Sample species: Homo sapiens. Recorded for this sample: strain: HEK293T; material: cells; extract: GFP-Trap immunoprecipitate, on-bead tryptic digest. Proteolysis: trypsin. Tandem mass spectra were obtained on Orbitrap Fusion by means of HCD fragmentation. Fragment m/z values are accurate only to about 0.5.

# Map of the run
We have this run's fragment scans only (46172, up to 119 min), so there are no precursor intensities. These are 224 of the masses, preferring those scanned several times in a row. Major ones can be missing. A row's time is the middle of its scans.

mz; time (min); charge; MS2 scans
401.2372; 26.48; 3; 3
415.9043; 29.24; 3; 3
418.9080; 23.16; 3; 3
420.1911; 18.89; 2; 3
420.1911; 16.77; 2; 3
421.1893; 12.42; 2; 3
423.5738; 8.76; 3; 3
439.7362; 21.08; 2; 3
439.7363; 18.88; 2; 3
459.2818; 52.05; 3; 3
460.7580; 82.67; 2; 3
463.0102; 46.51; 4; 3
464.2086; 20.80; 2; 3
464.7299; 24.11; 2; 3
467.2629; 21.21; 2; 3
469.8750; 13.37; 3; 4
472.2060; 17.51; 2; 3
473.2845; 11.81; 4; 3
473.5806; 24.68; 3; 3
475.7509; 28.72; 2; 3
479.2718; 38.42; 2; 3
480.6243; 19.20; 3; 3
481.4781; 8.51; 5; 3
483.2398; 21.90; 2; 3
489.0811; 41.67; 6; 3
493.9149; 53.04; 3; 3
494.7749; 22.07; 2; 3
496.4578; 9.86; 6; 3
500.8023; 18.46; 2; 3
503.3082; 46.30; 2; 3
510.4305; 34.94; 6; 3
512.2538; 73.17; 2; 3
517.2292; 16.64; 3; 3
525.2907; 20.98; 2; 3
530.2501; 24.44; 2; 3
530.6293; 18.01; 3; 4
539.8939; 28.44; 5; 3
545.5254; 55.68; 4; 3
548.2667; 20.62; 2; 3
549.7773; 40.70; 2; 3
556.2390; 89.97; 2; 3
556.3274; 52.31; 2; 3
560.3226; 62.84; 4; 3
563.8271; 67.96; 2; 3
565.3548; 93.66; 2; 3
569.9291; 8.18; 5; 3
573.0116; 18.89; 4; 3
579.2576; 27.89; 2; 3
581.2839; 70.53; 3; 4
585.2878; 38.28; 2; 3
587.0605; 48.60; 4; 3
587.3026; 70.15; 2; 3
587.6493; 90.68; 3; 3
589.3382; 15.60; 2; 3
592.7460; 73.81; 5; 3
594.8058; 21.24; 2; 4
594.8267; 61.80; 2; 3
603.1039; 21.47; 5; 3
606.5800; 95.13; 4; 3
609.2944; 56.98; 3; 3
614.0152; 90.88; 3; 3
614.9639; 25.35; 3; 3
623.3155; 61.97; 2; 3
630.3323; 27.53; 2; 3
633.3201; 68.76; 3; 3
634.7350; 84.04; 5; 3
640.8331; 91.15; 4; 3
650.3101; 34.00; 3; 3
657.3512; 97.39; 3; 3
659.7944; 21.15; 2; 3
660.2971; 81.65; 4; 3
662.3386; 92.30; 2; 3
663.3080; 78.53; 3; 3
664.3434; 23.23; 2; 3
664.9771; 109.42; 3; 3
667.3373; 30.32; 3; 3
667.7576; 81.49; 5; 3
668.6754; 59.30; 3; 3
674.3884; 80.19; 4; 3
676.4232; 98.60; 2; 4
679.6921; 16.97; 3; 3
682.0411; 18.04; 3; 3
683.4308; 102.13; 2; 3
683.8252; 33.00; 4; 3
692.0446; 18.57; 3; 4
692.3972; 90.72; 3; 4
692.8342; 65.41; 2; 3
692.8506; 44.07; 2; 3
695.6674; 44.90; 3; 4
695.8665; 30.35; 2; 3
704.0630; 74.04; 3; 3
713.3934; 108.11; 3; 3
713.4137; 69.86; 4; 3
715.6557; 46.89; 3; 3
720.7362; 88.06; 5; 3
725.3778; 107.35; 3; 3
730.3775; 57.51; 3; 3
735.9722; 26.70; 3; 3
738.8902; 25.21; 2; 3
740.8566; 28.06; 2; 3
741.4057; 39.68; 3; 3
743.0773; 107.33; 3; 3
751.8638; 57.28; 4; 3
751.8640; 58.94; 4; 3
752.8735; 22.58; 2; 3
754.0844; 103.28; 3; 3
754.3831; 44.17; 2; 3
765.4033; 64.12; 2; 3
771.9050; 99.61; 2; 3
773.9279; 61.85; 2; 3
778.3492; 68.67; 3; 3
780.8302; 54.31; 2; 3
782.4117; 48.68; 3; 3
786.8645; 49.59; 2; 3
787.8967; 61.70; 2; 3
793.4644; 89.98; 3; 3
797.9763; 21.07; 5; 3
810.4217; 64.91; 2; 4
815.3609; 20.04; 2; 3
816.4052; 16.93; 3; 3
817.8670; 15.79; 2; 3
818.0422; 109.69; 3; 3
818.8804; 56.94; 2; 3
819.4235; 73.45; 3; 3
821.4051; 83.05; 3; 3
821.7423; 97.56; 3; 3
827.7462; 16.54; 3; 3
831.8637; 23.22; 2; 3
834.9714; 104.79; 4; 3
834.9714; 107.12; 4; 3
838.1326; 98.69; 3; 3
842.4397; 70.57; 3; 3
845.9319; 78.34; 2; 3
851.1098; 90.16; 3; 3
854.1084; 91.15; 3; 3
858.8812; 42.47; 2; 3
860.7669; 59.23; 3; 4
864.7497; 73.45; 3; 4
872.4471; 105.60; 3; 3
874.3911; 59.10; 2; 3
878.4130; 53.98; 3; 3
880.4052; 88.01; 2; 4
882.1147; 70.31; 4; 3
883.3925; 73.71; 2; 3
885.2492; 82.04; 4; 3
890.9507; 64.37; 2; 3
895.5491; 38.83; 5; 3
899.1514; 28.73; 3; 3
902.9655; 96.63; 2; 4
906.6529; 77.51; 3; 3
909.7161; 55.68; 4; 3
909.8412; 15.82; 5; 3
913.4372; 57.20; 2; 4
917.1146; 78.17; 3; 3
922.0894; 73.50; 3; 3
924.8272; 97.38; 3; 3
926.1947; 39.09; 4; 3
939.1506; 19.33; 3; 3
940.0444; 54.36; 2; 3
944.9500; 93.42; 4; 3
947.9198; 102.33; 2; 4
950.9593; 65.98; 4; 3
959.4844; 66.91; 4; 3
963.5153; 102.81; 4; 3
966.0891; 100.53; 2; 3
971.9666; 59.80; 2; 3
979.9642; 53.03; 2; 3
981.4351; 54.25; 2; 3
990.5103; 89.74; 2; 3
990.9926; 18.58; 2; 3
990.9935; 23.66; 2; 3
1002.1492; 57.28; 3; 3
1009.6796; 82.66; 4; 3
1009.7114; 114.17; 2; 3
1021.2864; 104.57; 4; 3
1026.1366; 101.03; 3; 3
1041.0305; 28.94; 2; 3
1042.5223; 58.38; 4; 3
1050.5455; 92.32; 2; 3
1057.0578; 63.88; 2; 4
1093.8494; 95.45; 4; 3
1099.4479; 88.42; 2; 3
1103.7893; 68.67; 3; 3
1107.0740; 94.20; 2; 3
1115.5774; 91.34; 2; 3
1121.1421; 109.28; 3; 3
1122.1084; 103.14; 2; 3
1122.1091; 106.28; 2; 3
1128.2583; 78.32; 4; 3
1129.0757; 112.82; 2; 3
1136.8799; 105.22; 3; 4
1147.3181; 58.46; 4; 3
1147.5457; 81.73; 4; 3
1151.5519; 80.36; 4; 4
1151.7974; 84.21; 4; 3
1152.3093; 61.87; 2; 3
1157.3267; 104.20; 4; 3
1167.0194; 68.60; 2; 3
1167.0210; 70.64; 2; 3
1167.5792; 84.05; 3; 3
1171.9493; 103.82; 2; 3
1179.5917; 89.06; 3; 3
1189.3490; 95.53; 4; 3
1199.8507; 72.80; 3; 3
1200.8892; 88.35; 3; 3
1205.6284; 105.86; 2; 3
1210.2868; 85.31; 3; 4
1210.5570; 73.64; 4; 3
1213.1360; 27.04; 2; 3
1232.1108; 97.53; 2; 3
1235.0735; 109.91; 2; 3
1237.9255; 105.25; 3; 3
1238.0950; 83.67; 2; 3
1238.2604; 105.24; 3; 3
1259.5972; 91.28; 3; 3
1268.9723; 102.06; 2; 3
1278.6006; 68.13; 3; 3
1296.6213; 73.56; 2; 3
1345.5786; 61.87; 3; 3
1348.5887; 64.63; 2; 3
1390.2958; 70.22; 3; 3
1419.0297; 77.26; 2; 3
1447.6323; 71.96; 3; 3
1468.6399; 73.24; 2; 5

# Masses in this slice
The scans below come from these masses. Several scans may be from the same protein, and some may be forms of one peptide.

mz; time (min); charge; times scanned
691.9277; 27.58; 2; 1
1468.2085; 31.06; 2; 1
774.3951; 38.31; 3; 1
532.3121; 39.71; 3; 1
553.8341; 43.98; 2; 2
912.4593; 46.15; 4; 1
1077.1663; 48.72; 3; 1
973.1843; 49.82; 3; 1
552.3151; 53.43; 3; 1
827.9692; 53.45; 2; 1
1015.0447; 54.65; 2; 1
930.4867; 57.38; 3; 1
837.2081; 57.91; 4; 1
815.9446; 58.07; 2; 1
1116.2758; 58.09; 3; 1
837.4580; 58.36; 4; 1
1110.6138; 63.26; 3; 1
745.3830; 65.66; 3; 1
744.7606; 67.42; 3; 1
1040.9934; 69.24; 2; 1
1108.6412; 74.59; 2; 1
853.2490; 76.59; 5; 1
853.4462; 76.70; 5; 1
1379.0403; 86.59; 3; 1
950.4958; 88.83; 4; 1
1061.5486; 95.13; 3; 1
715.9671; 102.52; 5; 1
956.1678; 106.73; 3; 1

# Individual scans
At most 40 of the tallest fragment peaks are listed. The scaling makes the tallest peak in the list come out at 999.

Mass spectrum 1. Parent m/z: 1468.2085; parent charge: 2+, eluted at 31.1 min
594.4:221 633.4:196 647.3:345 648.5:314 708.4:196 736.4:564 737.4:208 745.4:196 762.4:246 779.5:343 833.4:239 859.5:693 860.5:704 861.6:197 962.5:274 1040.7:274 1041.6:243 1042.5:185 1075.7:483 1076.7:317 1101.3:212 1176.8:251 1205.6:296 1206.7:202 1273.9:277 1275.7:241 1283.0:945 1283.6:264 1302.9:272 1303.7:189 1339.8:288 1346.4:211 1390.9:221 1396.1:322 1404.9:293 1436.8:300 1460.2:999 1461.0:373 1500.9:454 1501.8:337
Annotated peaks: y6 647.3; y8 +PD 859.5; b5 633.4; b7 +EA 833.4; b6-NH3 or y7-NH3 745.4; b6 or y7 762.4
Peptide matches:
* NFENKEAQSSQATPVQTSQPDSSNIVK as its M+1 isotope - 35%
* NFENKEAQSSQATPVQTSQPDSSN(+0.98)IVK - 20%
* something else - 45%

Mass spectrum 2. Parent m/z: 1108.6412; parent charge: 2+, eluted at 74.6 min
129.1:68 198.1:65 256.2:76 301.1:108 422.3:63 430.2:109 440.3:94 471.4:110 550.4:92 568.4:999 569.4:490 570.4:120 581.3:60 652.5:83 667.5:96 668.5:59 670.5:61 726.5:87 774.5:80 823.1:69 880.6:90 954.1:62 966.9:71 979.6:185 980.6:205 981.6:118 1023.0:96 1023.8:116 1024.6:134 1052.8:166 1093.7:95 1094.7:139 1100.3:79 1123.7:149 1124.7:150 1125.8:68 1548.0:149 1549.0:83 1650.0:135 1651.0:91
Annotated peaks: y5 471.4; y6 +P 568.4; y7 +V 667.5; y11 1093.7; b3 +AAI 256.2; b7 670.5; b10 +PKE 1024.6; b11 +V 1123.7; y1-H2O 129.1; y6-H2O 550.4; y10-NH3 979.6; b6-H2O 581.3; b7-H2O 652.5; y6 M+1 569.4
Peptide matches:
* AAILETAPKEVPMVVVPPVGAK - 90%

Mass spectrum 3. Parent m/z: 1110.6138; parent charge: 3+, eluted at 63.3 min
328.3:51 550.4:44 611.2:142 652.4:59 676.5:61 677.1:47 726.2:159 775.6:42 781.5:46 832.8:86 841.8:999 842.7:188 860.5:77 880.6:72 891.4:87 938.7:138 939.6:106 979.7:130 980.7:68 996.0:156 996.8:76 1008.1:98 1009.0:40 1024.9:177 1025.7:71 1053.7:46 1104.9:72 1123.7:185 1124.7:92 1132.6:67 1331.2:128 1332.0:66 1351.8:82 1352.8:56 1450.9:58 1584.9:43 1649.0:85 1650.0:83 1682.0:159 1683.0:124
Relative to scan 2, this peptide measures about 1113.55 Da heavier. The peaks in common include scan 2's b11. Moved by the same mass: scan 2's y5 to 1584.9 (y17 here), y6 to 1682.0 (y18 here).
Annotated peaks: y9 860.5; y12 +GNT 1132.6; y17 1584.9; y18 +P 1682.0; y18++ 841.8; y19++ +V 891.4; y27++ 1331.2; b11 1123.7; b12++ +P 611.2; b13 +M 1351.8; b13++ 676.5; b14 +V 1450.9; b14++ 726.2; b15++ +V 775.6; b16 +V 1649.0; b27+++ 880.6; b7-H2O 652.4; y18-H2O++ or y18-NH3++ 832.8; precursor-H2O+++ 1104.9; b11 M+1 1124.7; b13 M+1 1352.8; b16 M+1 1650.0; y18 M+1 1683.0
Peptide matches:
* AAILETAPKEVPMVVVPPVGAKGNTPATGTTQGK - 90%

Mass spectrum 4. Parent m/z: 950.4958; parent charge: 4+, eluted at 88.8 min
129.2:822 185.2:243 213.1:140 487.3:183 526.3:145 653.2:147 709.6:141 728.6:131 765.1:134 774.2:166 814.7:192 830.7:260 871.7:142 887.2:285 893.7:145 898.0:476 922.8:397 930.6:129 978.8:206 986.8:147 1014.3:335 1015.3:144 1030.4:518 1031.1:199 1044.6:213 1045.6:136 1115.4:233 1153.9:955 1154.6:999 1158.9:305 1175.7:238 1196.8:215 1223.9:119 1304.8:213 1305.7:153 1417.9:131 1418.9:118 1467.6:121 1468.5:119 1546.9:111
Annotated peaks: y4 487.3; y6 +LK 728.6; y8 +SD 930.6; y9 +N 1044.6; y10 +M 1175.7; y11 +E 1304.8; y12 +L 1417.9; y12++ 709.6; y13 +E 1546.9; y13++ 774.2; y14++ +L 830.7; y15++ +L 887.2; y16++ +A 922.8; y17++ +Q 986.8; y18++ +S 1030.4; y20++ +GI 1115.4; y21++ +S 1158.9; y26++ 1467.6; y31+++ 1153.9; y32+++ +K 1196.8; b2 +IV 213.1; b15++ 814.7; b19++ 1014.3; a2 185.2; b18++ or y26+++ 978.8; y9 M+1 1045.6; y11 M+1 1305.7
Peptide matches:
* IVKPNGEKPDEFESGISQALLELEMNSDLKAQLR - 99%

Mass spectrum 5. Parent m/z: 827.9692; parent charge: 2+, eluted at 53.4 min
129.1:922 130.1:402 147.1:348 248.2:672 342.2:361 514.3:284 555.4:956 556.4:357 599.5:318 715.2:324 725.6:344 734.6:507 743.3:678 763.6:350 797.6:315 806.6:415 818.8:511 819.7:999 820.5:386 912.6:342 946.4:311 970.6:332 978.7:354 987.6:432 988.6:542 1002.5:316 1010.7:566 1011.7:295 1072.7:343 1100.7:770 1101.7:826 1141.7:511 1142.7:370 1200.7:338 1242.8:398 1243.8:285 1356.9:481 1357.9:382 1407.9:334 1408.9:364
Annotated peaks: y1 +K 147.1; y2 +T 248.2; y5 +PPI 555.4; y9 1010.7; y10 +M 1141.7; y11 +T 1242.8; y12 +N 1356.9; y13++ +Q 743.3; b5 514.3; b9 987.6; b10 +L 1100.7; b11++ +P 599.5; b13 +PI 1407.9; y1-H2O 129.1; precursor-H2O++ 818.8; y5 M+1 556.4; y9 M+1 1011.7; y10 M+1 1142.7; y11 M+1 1243.8; y12 M+1 1357.9; b13 M+1 1408.9
Peptide matches:
* GLQNTMSVRLPPITK - 99%

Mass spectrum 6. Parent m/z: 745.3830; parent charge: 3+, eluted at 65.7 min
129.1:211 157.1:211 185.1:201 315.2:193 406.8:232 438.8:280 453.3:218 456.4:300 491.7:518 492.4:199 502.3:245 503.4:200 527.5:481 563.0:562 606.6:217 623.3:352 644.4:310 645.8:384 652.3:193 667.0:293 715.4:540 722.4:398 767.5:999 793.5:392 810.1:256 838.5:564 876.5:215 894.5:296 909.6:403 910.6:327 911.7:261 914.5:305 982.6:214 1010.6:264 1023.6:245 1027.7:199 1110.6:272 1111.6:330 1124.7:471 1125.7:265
Annotated peaks: y7 914.5; y8 +L 1027.7; y9 +P 1124.7; y9++ 563.0; y10++ +S 606.6; b5 623.3; b6 +V 722.4; b7 +A 793.5; b8 +T 894.5; b9 +E 1023.6; b10 +S 1110.6; y8-NH3 1010.6; b8-H2O 876.5; a1 or y1-H2O 129.1; y9 M+1 1125.7
Peptide matches:
* RYSSEVATESPLDFTKYLK - 98%

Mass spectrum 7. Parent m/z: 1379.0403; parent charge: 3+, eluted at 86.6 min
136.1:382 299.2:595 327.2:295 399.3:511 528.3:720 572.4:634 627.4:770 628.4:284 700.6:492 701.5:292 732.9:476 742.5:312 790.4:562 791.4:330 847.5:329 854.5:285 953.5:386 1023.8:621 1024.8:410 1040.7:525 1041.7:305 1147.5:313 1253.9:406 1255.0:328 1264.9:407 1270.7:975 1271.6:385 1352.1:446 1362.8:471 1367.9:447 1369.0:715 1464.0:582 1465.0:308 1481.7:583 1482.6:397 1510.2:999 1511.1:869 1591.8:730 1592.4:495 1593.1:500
Annotated peaks: y5 572.4; y6 +K 700.6; y9 +PII 1023.8; y11 +TE 1253.9; y13 +PL 1464.0; y14 +Q(+0.98) 1593.1; y15++ +T 847.5; y20++ 1147.5; y24++ 1369.0; y26++ +PE 1481.7; y27++ +G 1510.2; y28++ +Y 1591.8; b2 +YY 327.2; b7 854.5; b8 +V 953.5; b11 +YGP 1270.7; a2 299.2; y19+++ or y13++ 732.9; immonium Y 136.1; y6 M+1 701.5; y9 M+1 1024.8; b11 M+1 1271.6; y13 M+1 1465.0
Peptide matches:
* YYPTAEEVYGPEVETIVQEEDTQ(+0.98)PLTEPIIKPVKTK - 70%
* something else - 30%

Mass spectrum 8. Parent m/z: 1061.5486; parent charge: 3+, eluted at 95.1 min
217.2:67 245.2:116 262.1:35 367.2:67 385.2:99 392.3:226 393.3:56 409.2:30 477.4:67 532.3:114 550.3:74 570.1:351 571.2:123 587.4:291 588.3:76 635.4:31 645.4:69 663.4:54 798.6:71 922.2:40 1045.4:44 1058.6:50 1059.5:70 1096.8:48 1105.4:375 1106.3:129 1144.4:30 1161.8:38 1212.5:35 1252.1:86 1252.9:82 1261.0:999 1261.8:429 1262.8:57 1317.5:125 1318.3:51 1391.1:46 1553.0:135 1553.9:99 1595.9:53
Annotated peaks: y5 587.4; y9 1058.6; y16++ 922.2; y20++ 1105.4; y21++ +I 1161.8; y22++ +T 1212.5; y23++ +P 1261.0; y24++ +I 1317.5; y25++ +F 1391.1; b5 550.3; b6 +I 663.4; y2-NH3 217.2; b4-H2O 385.2; b5-H2O 532.3; b6-H2O 645.4; a6 635.4; y23-H2O++ or y23-NH3++ 1252.1; y5 M+1 588.3
Peptide matches:
* SAPFFIPTIPGLVPRYAAPEQNNDPQQSK - 90%

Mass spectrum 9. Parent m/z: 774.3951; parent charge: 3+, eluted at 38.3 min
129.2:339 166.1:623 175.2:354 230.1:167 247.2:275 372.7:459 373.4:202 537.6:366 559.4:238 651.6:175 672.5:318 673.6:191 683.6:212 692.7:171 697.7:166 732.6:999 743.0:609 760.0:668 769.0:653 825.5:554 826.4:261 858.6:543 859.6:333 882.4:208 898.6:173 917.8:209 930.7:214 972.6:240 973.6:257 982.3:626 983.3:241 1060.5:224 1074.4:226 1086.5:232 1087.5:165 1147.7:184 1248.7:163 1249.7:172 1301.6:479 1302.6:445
Annotated peaks: y1 +R 175.2; y5 559.4; y6 +I 672.5; y8 +SV 858.6; y9 +D 973.6; y10 +S 1060.5; y11 +S 1147.7; y12 +T 1248.7; b6++ 372.7; b9++ +TVE 537.6; b13++ 732.6; b15++ +SV 825.5; b16++ +I 882.4; b17++ +A 917.8; b18++ +E 982.3; b19+++ +I 692.7; b20++ +A 1074.4; y8 M+1 859.6
Peptide matches:
* SQTRRDTVETSSDSVIAEIAR - 99%

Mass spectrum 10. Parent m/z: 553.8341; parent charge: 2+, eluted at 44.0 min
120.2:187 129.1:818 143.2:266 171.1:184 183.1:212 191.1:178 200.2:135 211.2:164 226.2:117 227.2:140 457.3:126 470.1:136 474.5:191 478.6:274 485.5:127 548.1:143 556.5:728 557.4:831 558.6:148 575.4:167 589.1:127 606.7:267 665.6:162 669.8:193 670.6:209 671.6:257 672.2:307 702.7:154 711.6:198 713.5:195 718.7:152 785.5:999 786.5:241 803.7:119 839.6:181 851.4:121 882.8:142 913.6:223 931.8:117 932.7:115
Annotated peaks: no ion series assigned
Peptide matches: unidentified

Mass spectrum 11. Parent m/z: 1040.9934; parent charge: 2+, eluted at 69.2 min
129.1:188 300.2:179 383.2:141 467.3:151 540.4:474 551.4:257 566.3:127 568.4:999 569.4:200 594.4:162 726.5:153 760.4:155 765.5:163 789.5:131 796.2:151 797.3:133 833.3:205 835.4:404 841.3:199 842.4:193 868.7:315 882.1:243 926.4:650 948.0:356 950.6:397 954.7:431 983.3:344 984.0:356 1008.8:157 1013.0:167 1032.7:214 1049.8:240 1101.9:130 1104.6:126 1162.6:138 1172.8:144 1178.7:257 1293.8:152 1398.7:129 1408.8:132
Annotated peaks: b5 568.4; b8 +PGL 835.4; b9 +D 950.6; b10 +V 1049.8; b11 +E 1178.7; b12 +D 1293.8; b13 +D 1408.8; b19++ 948.0; y15-H2O 1398.7; b5-NH3 551.4; a5 540.4; b5 M+1 569.4
Peptide matches:
* QIRGIPGLDVEDDEEGGGGAP - 90%

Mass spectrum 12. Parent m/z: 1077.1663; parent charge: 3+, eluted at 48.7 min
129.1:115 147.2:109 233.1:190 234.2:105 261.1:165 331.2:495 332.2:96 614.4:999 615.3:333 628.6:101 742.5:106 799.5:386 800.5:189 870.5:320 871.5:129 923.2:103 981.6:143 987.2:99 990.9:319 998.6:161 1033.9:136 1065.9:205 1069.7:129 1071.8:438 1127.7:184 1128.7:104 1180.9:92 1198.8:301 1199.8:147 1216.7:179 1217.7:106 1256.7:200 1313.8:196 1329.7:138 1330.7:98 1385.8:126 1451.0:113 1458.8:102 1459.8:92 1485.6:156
Annotated peaks: y1 +K 147.2; y3 +PS 331.2; y6 +PGE 614.4; y7 +K 742.5; y8 +G 799.5; y9 +A 870.5; y10 +Q 998.6; y11 +E 1127.7; y12 +E 1256.7; y21++ 1198.8; y27++ 1485.6; y27+++ 990.9; y28+++ +E 1033.9; b2 +ME 261.1; b11 1216.7; b12 +L 1329.7; b13 +E 1458.8; b16++ +QEE 923.2; b20++ 1180.9; y1-H2O 129.1; y10-NH3 981.6; a2 233.1; y13 or b25++ 1385.8; y6 M+1 615.3; y8 M+1 800.5; y9 M+1 871.5; y11 M+1 1128.7; b11 M+1 1217.7; b12 M+1 1330.7; b13 M+1 1459.8
Peptide matches:
* MEGGTENDLRILEQEEEEEQAGKPGEPSK - 99%

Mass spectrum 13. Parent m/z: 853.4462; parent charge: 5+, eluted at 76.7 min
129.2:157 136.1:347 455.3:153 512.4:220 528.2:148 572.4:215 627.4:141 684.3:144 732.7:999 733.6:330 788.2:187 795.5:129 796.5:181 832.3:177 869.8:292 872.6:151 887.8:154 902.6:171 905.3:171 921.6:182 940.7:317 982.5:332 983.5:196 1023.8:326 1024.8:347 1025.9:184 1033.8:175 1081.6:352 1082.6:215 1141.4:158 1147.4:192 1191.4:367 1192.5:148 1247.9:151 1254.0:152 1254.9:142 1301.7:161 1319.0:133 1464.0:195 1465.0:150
Annotated peaks: y5 572.4; y9 1023.8; y9++ 512.4; y11 +TE 1254.0; y11++ 627.4; y12++ +L 684.3; y13 +P 1464.0; y13++ 732.7; y18++ 1033.8; y20++ +VQ 1147.4; y23++ +ETI 1319.0; b3 +KYY 455.3; b8 982.5; b9 +V 1081.6; b11 +YG 1301.7; y1-H2O 129.2; y18-H2O++ 1024.8; immonium Y 136.1; b8 M+1 983.5; b9 M+1 1082.6; y11 M+1 1254.9; y13 M+1 1465.0
Peptide matches:
* KYYPTAEEVYGPEVETIVQEEDTQPLTEPIIKPVKTK as its M+1 isotope - 85%
* something else - 15%

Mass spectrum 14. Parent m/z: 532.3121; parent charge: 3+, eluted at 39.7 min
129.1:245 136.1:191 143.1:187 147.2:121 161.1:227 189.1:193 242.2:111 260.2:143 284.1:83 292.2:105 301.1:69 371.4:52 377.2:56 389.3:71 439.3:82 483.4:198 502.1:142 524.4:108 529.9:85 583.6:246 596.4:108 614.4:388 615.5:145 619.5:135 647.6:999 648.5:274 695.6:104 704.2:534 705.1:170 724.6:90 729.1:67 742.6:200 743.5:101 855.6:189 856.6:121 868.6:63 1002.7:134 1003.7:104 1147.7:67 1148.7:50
Annotated peaks: y1 +K 147.2; y2 +L 260.2; y3 +E 389.3; y5 +PK 614.4; y6 +K 742.6; y7 +L 855.6; y8 +F 1002.7; y8++ 502.1; y9++ +Y 583.6; y11++ +GA 647.6; y12++ +I 704.2; b2 +ST 189.1; y1-H2O 129.1; y2-H2O 242.2; y5-H2O 596.4; y6-H2O 724.6; y9-H2O 1147.7; b3-H2O 284.1; a2 161.1; immonium Y 136.1; y5 M+1 615.5; y6 M+1 743.5; y7 M+1 856.6; y8 M+1 1003.7
Peptide matches:
* STIGAYFLKPKELK - 99%

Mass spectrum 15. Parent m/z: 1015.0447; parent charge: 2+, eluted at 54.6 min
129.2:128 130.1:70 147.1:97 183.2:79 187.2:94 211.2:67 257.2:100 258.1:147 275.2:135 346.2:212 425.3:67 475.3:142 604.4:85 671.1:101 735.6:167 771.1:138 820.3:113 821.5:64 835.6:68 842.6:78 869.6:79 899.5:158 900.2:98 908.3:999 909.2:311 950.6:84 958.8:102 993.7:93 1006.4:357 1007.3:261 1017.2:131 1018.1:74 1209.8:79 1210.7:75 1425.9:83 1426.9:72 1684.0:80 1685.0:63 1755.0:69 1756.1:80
Annotated peaks: y1 +K 147.1; y2 +Q 275.2; y3 +A 346.2; y4 +E 475.3; y5 +E 604.4; y7 +SE 820.3; y16++ 908.3; y17++ +T 958.8; b4 425.3; b11 1209.8; b13 +SE 1425.9; b15 +EE 1684.0; b15++ 842.6; b16 +A 1755.0; y1-H2O 129.2; y2-H2O 257.2; y2-NH3 258.1; a2 187.2; precursor-H2O++ 1006.4; y7 M+1 821.5; b11 M+1 1210.7; b13 M+1 1426.9; b15 M+1 1685.0; b16 M+1 1756.1
Peptide matches:
* LTPLLSVRESLSEEEAQK - 99%

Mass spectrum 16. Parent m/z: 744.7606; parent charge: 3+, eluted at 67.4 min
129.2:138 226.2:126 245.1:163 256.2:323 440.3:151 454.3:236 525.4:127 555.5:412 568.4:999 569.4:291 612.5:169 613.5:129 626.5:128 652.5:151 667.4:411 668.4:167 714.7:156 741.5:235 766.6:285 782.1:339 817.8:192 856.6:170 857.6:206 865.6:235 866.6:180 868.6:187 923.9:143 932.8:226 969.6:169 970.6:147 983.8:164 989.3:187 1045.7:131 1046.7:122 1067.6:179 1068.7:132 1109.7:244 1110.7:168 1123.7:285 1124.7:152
Compared with scan 2, this peptide measures about 15.99 Da heavier. The peaks in common include scan 2's b3, b11, y6 and y7. Moved by the same mass: that scan's y11 to 1109.7.
Annotated peaks: y6 568.4; y7 +V 667.4; y8 +V 766.6; y9 +V 865.6; y11 +PM(+15.99) 1109.7; y11++ 555.5; y15++ 782.1; y16++ +A 817.8; y18++ +ET 932.8; y19++ +L 989.3; y20++ +I 1045.7; b3 +AAI 256.2; b11 1123.7; y1-H2O 129.2; y5-NH3 454.3; b7-H2O 652.5; y6 M+1 569.4; y7 M+1 668.4; y11 M+1 1110.7; b11 M+1 1124.7
Peptide matches:
* AAILETAPKEVPM(+15.99)VVVPPVGAK - 90%

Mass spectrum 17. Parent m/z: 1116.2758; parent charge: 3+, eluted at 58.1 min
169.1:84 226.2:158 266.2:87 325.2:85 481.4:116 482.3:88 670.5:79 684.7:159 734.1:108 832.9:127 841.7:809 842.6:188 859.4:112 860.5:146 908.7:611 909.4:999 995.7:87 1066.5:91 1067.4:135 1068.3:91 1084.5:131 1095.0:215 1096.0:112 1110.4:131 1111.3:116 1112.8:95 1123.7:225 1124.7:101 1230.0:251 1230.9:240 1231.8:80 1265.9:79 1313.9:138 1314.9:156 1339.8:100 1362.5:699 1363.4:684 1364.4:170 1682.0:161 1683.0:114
Annotated peaks: y9 860.5; y18 1682.0; y18++ 841.7; b7 670.5; b11 1123.7; b13++ +PM(+15.99) 684.7; b14++ +V 734.1; b33+++ 1067.4; a13 1339.8; y10++ or b5-NH3 481.4; precursor-H2O+++ 1110.4; b11 M+1 1124.7; y18 M+1 1683.0
Peptide matches:
* AAILETAPKEVPM(+15.99)VVVPPVGAKGNTPATGTTQGK as its M+1 isotope - 60%
* something else - 40%

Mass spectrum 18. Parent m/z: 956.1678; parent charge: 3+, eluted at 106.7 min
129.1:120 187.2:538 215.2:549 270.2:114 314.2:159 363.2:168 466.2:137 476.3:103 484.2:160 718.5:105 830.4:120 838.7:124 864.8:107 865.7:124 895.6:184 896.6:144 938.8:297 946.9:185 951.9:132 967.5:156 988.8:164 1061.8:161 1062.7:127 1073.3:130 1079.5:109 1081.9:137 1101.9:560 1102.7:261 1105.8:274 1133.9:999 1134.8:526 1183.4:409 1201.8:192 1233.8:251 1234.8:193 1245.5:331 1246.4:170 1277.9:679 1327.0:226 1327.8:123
Annotated peaks: y3 +SEK 363.2; y4 +L 476.3; y6 +EI 718.5; y16++ 938.8; y18++ +M(+15.99)V 1061.8; y20++ +GS 1133.9; y21++ +V 1183.4; y22++ +T 1233.8; y24++ +VS 1327.0; b2 +TL 215.2; b3 +V 314.2; y1-H2O 129.1; b5-H2O 484.2; a2 187.2
Peptide matches:
* TLVSTVGSM(+15.99)VFNEGEAQRLIEILSEK - 90%

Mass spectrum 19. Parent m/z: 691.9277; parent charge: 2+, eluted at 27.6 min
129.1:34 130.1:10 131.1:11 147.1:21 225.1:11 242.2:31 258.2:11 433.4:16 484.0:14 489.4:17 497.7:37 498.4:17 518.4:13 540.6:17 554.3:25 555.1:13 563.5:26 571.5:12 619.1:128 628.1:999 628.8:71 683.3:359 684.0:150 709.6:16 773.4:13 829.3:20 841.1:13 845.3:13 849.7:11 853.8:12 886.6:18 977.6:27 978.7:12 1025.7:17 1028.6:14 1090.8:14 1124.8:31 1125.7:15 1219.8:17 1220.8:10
Annotated peaks: y1 +K 147.1; b2 +IQ 242.2; b6 709.6; b9++ +REL 554.3; b10++ +E 619.1; y1-H2O 129.1; y9-NH3 1124.8; b8-NH3 977.6; precursor-H2O++ 683.3; b8-NH3 M+1 978.7; y9-NH3 M+1 1125.7
Peptide matches:
* IQVRLVRELEK - 99%

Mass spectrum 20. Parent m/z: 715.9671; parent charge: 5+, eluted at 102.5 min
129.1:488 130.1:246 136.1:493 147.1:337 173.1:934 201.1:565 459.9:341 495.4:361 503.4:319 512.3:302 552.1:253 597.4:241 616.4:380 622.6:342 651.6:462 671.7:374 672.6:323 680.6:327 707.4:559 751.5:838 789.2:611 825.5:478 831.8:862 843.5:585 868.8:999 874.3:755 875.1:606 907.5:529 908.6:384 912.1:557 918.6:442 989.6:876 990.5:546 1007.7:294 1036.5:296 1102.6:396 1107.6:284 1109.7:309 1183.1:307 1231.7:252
Annotated peaks: y1 +K 147.1; y7 918.6; y7++ 459.9; y8 +A 989.6; y8++ 495.4; y9 +I 1102.6; y9++ 552.1; y10 +E 1231.7; y10++ 616.4; y11++ +Q 680.6; y18+++ 751.5; y19+++ +I 789.2; y20+++ +Q 831.8; y21+++ +Q 874.3; y22+++ +I 912.1; b2 +TV 201.1; b8 843.5; y1-H2O 129.1; y4-H2O 503.4; a2 173.1; immonium Y 136.1; y8 M+1 990.5
Peptide matches:
* TVEDLDGLIQQIYRDQDLTQEIAMEHFVKK - 90%

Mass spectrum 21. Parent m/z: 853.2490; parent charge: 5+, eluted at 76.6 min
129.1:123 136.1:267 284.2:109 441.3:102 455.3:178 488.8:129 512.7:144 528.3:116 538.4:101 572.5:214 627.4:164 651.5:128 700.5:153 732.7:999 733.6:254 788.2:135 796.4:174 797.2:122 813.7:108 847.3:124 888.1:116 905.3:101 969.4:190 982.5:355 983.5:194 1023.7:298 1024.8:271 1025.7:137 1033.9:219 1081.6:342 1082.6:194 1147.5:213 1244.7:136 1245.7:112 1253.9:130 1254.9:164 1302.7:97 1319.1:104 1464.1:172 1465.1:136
Annotated peaks: y5 572.5; y6 +K 700.5; y7 +I 813.7; y9 +PI 1023.7; y9++ 512.7; y11 +TE 1253.9; y11++ 627.4; y13 +PL 1464.1; y13++ 732.7; y15++ +TQ 847.3; y18++ +EED 1033.9; y20++ +VQ 1147.5; y23++ +ETI 1319.1; b3 +KYY 455.3; b8 982.5; b9 +V 1081.6; b10 +Y 1244.7; b11++ +G 651.5; y1-H2O 129.1; immonium Y 136.1; b8 M+1 983.5; b9 M+1 1082.6; b10 M+1 1245.7; y13 M+1 1465.1
Peptide matches:
* KYYPTAEEVYGPEVETIVQEEDTQPLTEPIIKPVKTK - 90%

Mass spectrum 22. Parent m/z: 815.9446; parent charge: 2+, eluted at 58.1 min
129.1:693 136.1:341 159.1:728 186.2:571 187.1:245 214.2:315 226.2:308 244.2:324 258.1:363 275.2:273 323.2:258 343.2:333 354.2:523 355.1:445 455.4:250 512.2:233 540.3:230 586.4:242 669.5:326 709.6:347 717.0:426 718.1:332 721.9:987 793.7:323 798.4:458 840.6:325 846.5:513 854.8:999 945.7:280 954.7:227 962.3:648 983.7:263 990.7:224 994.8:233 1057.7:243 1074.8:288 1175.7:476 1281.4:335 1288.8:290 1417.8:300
Annotated peaks: y7 846.5; y8 +V 945.7; y9 +E 1074.8; y10 +T 1175.7; y11 +L 1288.8; y12 +E 1417.8; y12++ 709.6; b2 +NV 214.2; b3 +E 343.2; y1-H2O 129.1; y9-NH3 1057.7; b5-NH3 540.3; a2 186.2
Peptide matches:
* NVELTEVGPRFELK - 90%

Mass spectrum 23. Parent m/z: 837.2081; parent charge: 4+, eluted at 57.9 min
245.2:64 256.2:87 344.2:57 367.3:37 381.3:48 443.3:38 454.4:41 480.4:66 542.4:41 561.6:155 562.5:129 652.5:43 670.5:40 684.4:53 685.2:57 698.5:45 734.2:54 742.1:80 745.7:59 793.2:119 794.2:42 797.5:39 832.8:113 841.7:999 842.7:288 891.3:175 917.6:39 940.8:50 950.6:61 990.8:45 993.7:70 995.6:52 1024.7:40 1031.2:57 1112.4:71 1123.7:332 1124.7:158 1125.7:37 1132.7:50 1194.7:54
Against scan 3, the neutral mass is about 15.98 Da heavier. Shared peaks include that scan's b11, y12, y18++ and y19++. Shifted by that mass, divided by the ion's charge: scan 3's b13++ to 684.4.
Annotated peaks: y12 1132.7; y17++ 793.2; y18++ +P 841.7; y18+++ 561.6; y19++ +V 891.3; y20++ +V 940.8; y23++ +PM(+15.99)V 1112.4; b3 +AAI 256.2; b7 670.5; b10 +PKE 1024.7; b11 +V 1123.7; b13++ +PM(+15.99) 684.4; b5-H2O 480.4; b11 M+1 1124.7
Peptide matches:
* AAILETAPKEVPM(+15.99)VVVPPVGAKGNTPATGTTQGK - 90%

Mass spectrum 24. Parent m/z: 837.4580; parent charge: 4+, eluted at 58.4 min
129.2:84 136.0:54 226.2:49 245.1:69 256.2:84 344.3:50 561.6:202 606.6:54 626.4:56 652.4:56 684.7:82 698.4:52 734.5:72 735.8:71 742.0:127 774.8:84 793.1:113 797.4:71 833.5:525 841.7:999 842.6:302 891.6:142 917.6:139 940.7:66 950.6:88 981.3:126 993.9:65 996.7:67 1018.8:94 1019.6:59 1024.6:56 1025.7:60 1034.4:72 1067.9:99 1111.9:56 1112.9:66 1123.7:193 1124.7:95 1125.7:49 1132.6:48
Annotated peaks: y12 1132.6; y17++ 793.1; y18++ +P 841.7; y18+++ 561.6; y20++ +VV 940.7; y23+++ +PM(+15.99)V 742.0; y29+++ 950.6; b3 +AAI 256.2; b10 1024.6; b11 +V 1123.7; b13++ +PM(+15.99) 684.7; y1-H2O 129.2; y21-H2O++ 981.3; b7-H2O 652.4; y24+++ or b15-H2O++ 774.8; b11 M+1 1124.7
Peptide matches:
* AAILETAPKEVPM(+15.99)VVVPPVGAKGNTPATGTTQGK as its M+1 isotope - 90%

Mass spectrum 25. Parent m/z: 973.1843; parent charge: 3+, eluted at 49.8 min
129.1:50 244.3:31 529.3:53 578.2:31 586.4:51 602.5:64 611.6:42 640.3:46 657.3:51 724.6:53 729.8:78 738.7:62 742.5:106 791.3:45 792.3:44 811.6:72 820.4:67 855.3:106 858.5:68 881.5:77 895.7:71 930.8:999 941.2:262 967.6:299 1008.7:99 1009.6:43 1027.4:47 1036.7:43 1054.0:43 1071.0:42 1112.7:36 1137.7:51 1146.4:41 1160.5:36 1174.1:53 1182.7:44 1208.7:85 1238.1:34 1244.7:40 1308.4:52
Annotated peaks: y8++ 529.3; y12++ 742.5; y14++ +PE 855.3; y20++ 1146.4; b10 1008.7; b12 +AE 1208.7; b18++ 930.8; b24++ 1308.4; y1-H2O 129.1; precursor-H2O+++ 967.6; b10 M+1 1009.6
Peptide matches:
* GEAVLRPGLDAEPELSPEEQRVLERK - 90%

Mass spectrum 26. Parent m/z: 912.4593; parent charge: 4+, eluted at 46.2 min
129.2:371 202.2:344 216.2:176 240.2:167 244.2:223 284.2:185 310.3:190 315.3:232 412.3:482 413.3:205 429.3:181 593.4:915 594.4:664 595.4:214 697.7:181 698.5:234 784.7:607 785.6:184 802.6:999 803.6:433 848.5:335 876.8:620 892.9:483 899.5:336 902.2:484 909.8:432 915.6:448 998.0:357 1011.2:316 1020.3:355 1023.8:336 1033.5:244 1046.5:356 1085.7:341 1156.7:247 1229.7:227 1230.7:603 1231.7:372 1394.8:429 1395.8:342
Annotated peaks: y7 802.6; y8 +L 915.6; y10 +GI 1085.7; y11 +A 1156.7; y17++ 876.8; y25+++ 892.9; b2 +SQ 216.2; b7++ 429.3; b14++ 848.5; y1-H2O 129.2; b13++ or y15++ 784.7; y7 M+1 803.6
Peptide matches:
* SQQQEQQDPLEKQQLSPSPGQEAGILPETEKAK - 90%

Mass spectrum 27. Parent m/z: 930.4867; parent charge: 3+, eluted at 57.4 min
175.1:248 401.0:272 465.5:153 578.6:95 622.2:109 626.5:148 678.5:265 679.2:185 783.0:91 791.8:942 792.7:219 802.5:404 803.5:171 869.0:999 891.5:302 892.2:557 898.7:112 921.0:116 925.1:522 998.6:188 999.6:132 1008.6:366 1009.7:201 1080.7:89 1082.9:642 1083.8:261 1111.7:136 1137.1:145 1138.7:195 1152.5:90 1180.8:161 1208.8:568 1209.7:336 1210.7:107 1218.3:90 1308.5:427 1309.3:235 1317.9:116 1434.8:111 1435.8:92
Against scan 25, the neutral mass is about 128.09 Da lighter. Recurring here: that scan's b10, b12 and b24++. Moved by the same mass, divided by the ion's charge: that scan's y8++ to 465.5 (y7++ here), y12++ to 678.5 (y11++ here), y20++ to 1082.9 (y19++ here).
Annotated peaks: y1 +R 175.1; y6++ 401.0; y7++ +E 465.5; y9++ +PE 578.6; y10++ +S 622.2; y11++ +L 678.5; y13++ +PE 791.8; y15++ +AE 891.5; y19++ 1082.9; b6 626.5; b10 1008.6; b12 +AE 1208.8; b14 +PE 1434.8; b24++ 1308.5; y9-NH3 1138.7; b10 M+1 1009.7; b12 M+1 1209.7; b14 M+1 1435.8
Peptide matches:
* GEAVLRPGLDAEPELSPEEQRVLER - 90%

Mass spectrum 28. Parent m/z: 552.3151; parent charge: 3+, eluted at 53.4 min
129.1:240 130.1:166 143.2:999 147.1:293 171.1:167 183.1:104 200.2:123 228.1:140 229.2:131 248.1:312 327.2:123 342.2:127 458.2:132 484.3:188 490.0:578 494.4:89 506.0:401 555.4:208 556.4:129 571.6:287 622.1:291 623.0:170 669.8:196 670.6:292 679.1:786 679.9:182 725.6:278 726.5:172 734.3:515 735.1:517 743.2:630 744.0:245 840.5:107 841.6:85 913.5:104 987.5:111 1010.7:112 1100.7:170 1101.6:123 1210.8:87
Same neutral mass as scan 5, in a different charge state and at about the same time. Recurring here: that scan's b9, b10, y1, y2, y5, y9 and y13++.
Annotated peaks: y1 +K 147.1; y2 +T 248.1; y4 +PI 458.2; y5 +P 555.4; y9 1010.7; y9++ 506.0; y10++ +M 571.6; y11++ +T 622.1; y12++ +N 679.1; y13++ +Q 743.2; b2 +GL 171.1; b9 987.5; b9++ 494.4; b10 +L 1100.7; y1-H2O 129.1; a2 143.2; b10 M+1 1101.6
Peptide matches:
* GLQNTMSVRLPPITK - 99%

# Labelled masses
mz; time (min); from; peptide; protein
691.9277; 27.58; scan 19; IQVRLVRELEK; RPS7
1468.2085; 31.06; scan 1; NFENKEAQSSQATPVQTSQPDSSNIVK as its M+1 isotope (only a guess); XRN1, if the peptide is right
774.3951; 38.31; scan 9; SQTRRDTVETSSDSVIAEIAR; SLX4IP
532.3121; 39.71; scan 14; STIGAYFLKPKELK; WDR36
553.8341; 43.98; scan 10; no label; -
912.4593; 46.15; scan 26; SQQQEQQDPLEKQQLSPSPGQEAGILPETEKAK; CPEB4
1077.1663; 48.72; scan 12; MEGGTENDLRILEQEEEEEQAGKPGEPSK; SRRT
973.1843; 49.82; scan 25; GEAVLRPGLDAEPELSPEEQRVLERK; CHLSN
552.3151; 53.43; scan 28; GLQNTMSVRLPPITK; WDR36
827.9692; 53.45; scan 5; GLQNTMSVRLPPITK; WDR36
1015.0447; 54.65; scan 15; LTPLLSVRESLSEEEAQK; SRRT
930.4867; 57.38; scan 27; GEAVLRPGLDAEPELSPEEQRVLER; CHLSN
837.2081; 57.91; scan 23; AAILETAPKEVPM(+15.99)VVVPPVGAKGNTPATGTTQGK; RRBP1
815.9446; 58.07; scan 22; NVELTEVGPRFELK; IMP4
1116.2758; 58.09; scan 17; AAILETAPKEVPM(+15.99)VVVPPVGAKGNTPATGTTQGK as its M+1 isotope (uncertain); RRBP1, if the peptide is right
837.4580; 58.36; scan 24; AAILETAPKEVPM(+15.99)VVVPPVGAKGNTPATGTTQGK as its M+1 isotope; RRBP1
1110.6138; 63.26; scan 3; AAILETAPKEVPMVVVPPVGAKGNTPATGTTQGK; RRBP1
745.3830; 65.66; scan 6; RYSSEVATESPLDFTKYLK; NOC3L
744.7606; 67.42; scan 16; AAILETAPKEVPM(+15.99)VVVPPVGAK; RRBP1
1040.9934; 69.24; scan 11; QIRGIPGLDVEDDEEGGGGAP; AKAP8L
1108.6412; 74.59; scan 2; AAILETAPKEVPMVVVPPVGAK; RRBP1
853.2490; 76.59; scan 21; KYYPTAEEVYGPEVETIVQEEDTQPLTEPIIKPVKTK; EFTUD2
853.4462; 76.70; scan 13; KYYPTAEEVYGPEVETIVQEEDTQPLTEPIIKPVKTK as its M+1 isotope; EFTUD2
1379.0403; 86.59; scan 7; YYPTAEEVYGPEVETIVQEEDTQ(+0.98)PLTEPIIKPVKTK (uncertain); EFTUD2, if the peptide is right
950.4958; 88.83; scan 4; IVKPNGEKPDEFESGISQALLELEMNSDLKAQLR; RPS7
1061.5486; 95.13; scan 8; SAPFFIPTIPGLVPRYAAPEQNNDPQQSK; WDR36
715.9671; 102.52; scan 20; TVEDLDGLIQQIYRDQDLTQEIAMEHFVKK; AKAP8L
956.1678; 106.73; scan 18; TLVSTVGSM(+15.99)VFNEGEAQRLIEILSEK; RRBP1

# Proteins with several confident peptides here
- Scans 2, 3, 16, 18, 23 and 24: 3 peptides of Ribosome-binding protein 1 (RRBP1, Q9P2E9). These scans cover residues 167-200 and 652-677 of its 1410 residues. Scan 17 may belong here too.
- Scans 4 and 19: 2 peptides of Small ribosomal subunit protein eS7 (RPS7, P62081). These scans cover residues 8-41 and 75-85 of its 194 residues.
- Scans 5, 8, 14 and 28: 3 peptides of WD repeat-containing protein 36 (WDR36, Q8NI36). These scans cover residues 376-390, 422-435 and 730-758 of its 895 residues.
- Scans 11 and 20: 2 peptides of A-kinase anchor protein 8-like (AKAP8L, Q9ULX6). These scans cover residues 449-478 and 626-646 of its 646 residues.
- Scans 12 and 15: 2 peptides of Serrate RNA effector molecule homolog (SRRT, Q9BXP5). These scans cover residues 257-285 and 670-687 of its 876 residues.
- Scans 25 and 27: 2 peptides of Protein cholesin (CHLSN, Q9BRJ6). These scans cover residues 44-69 of its 194 residues.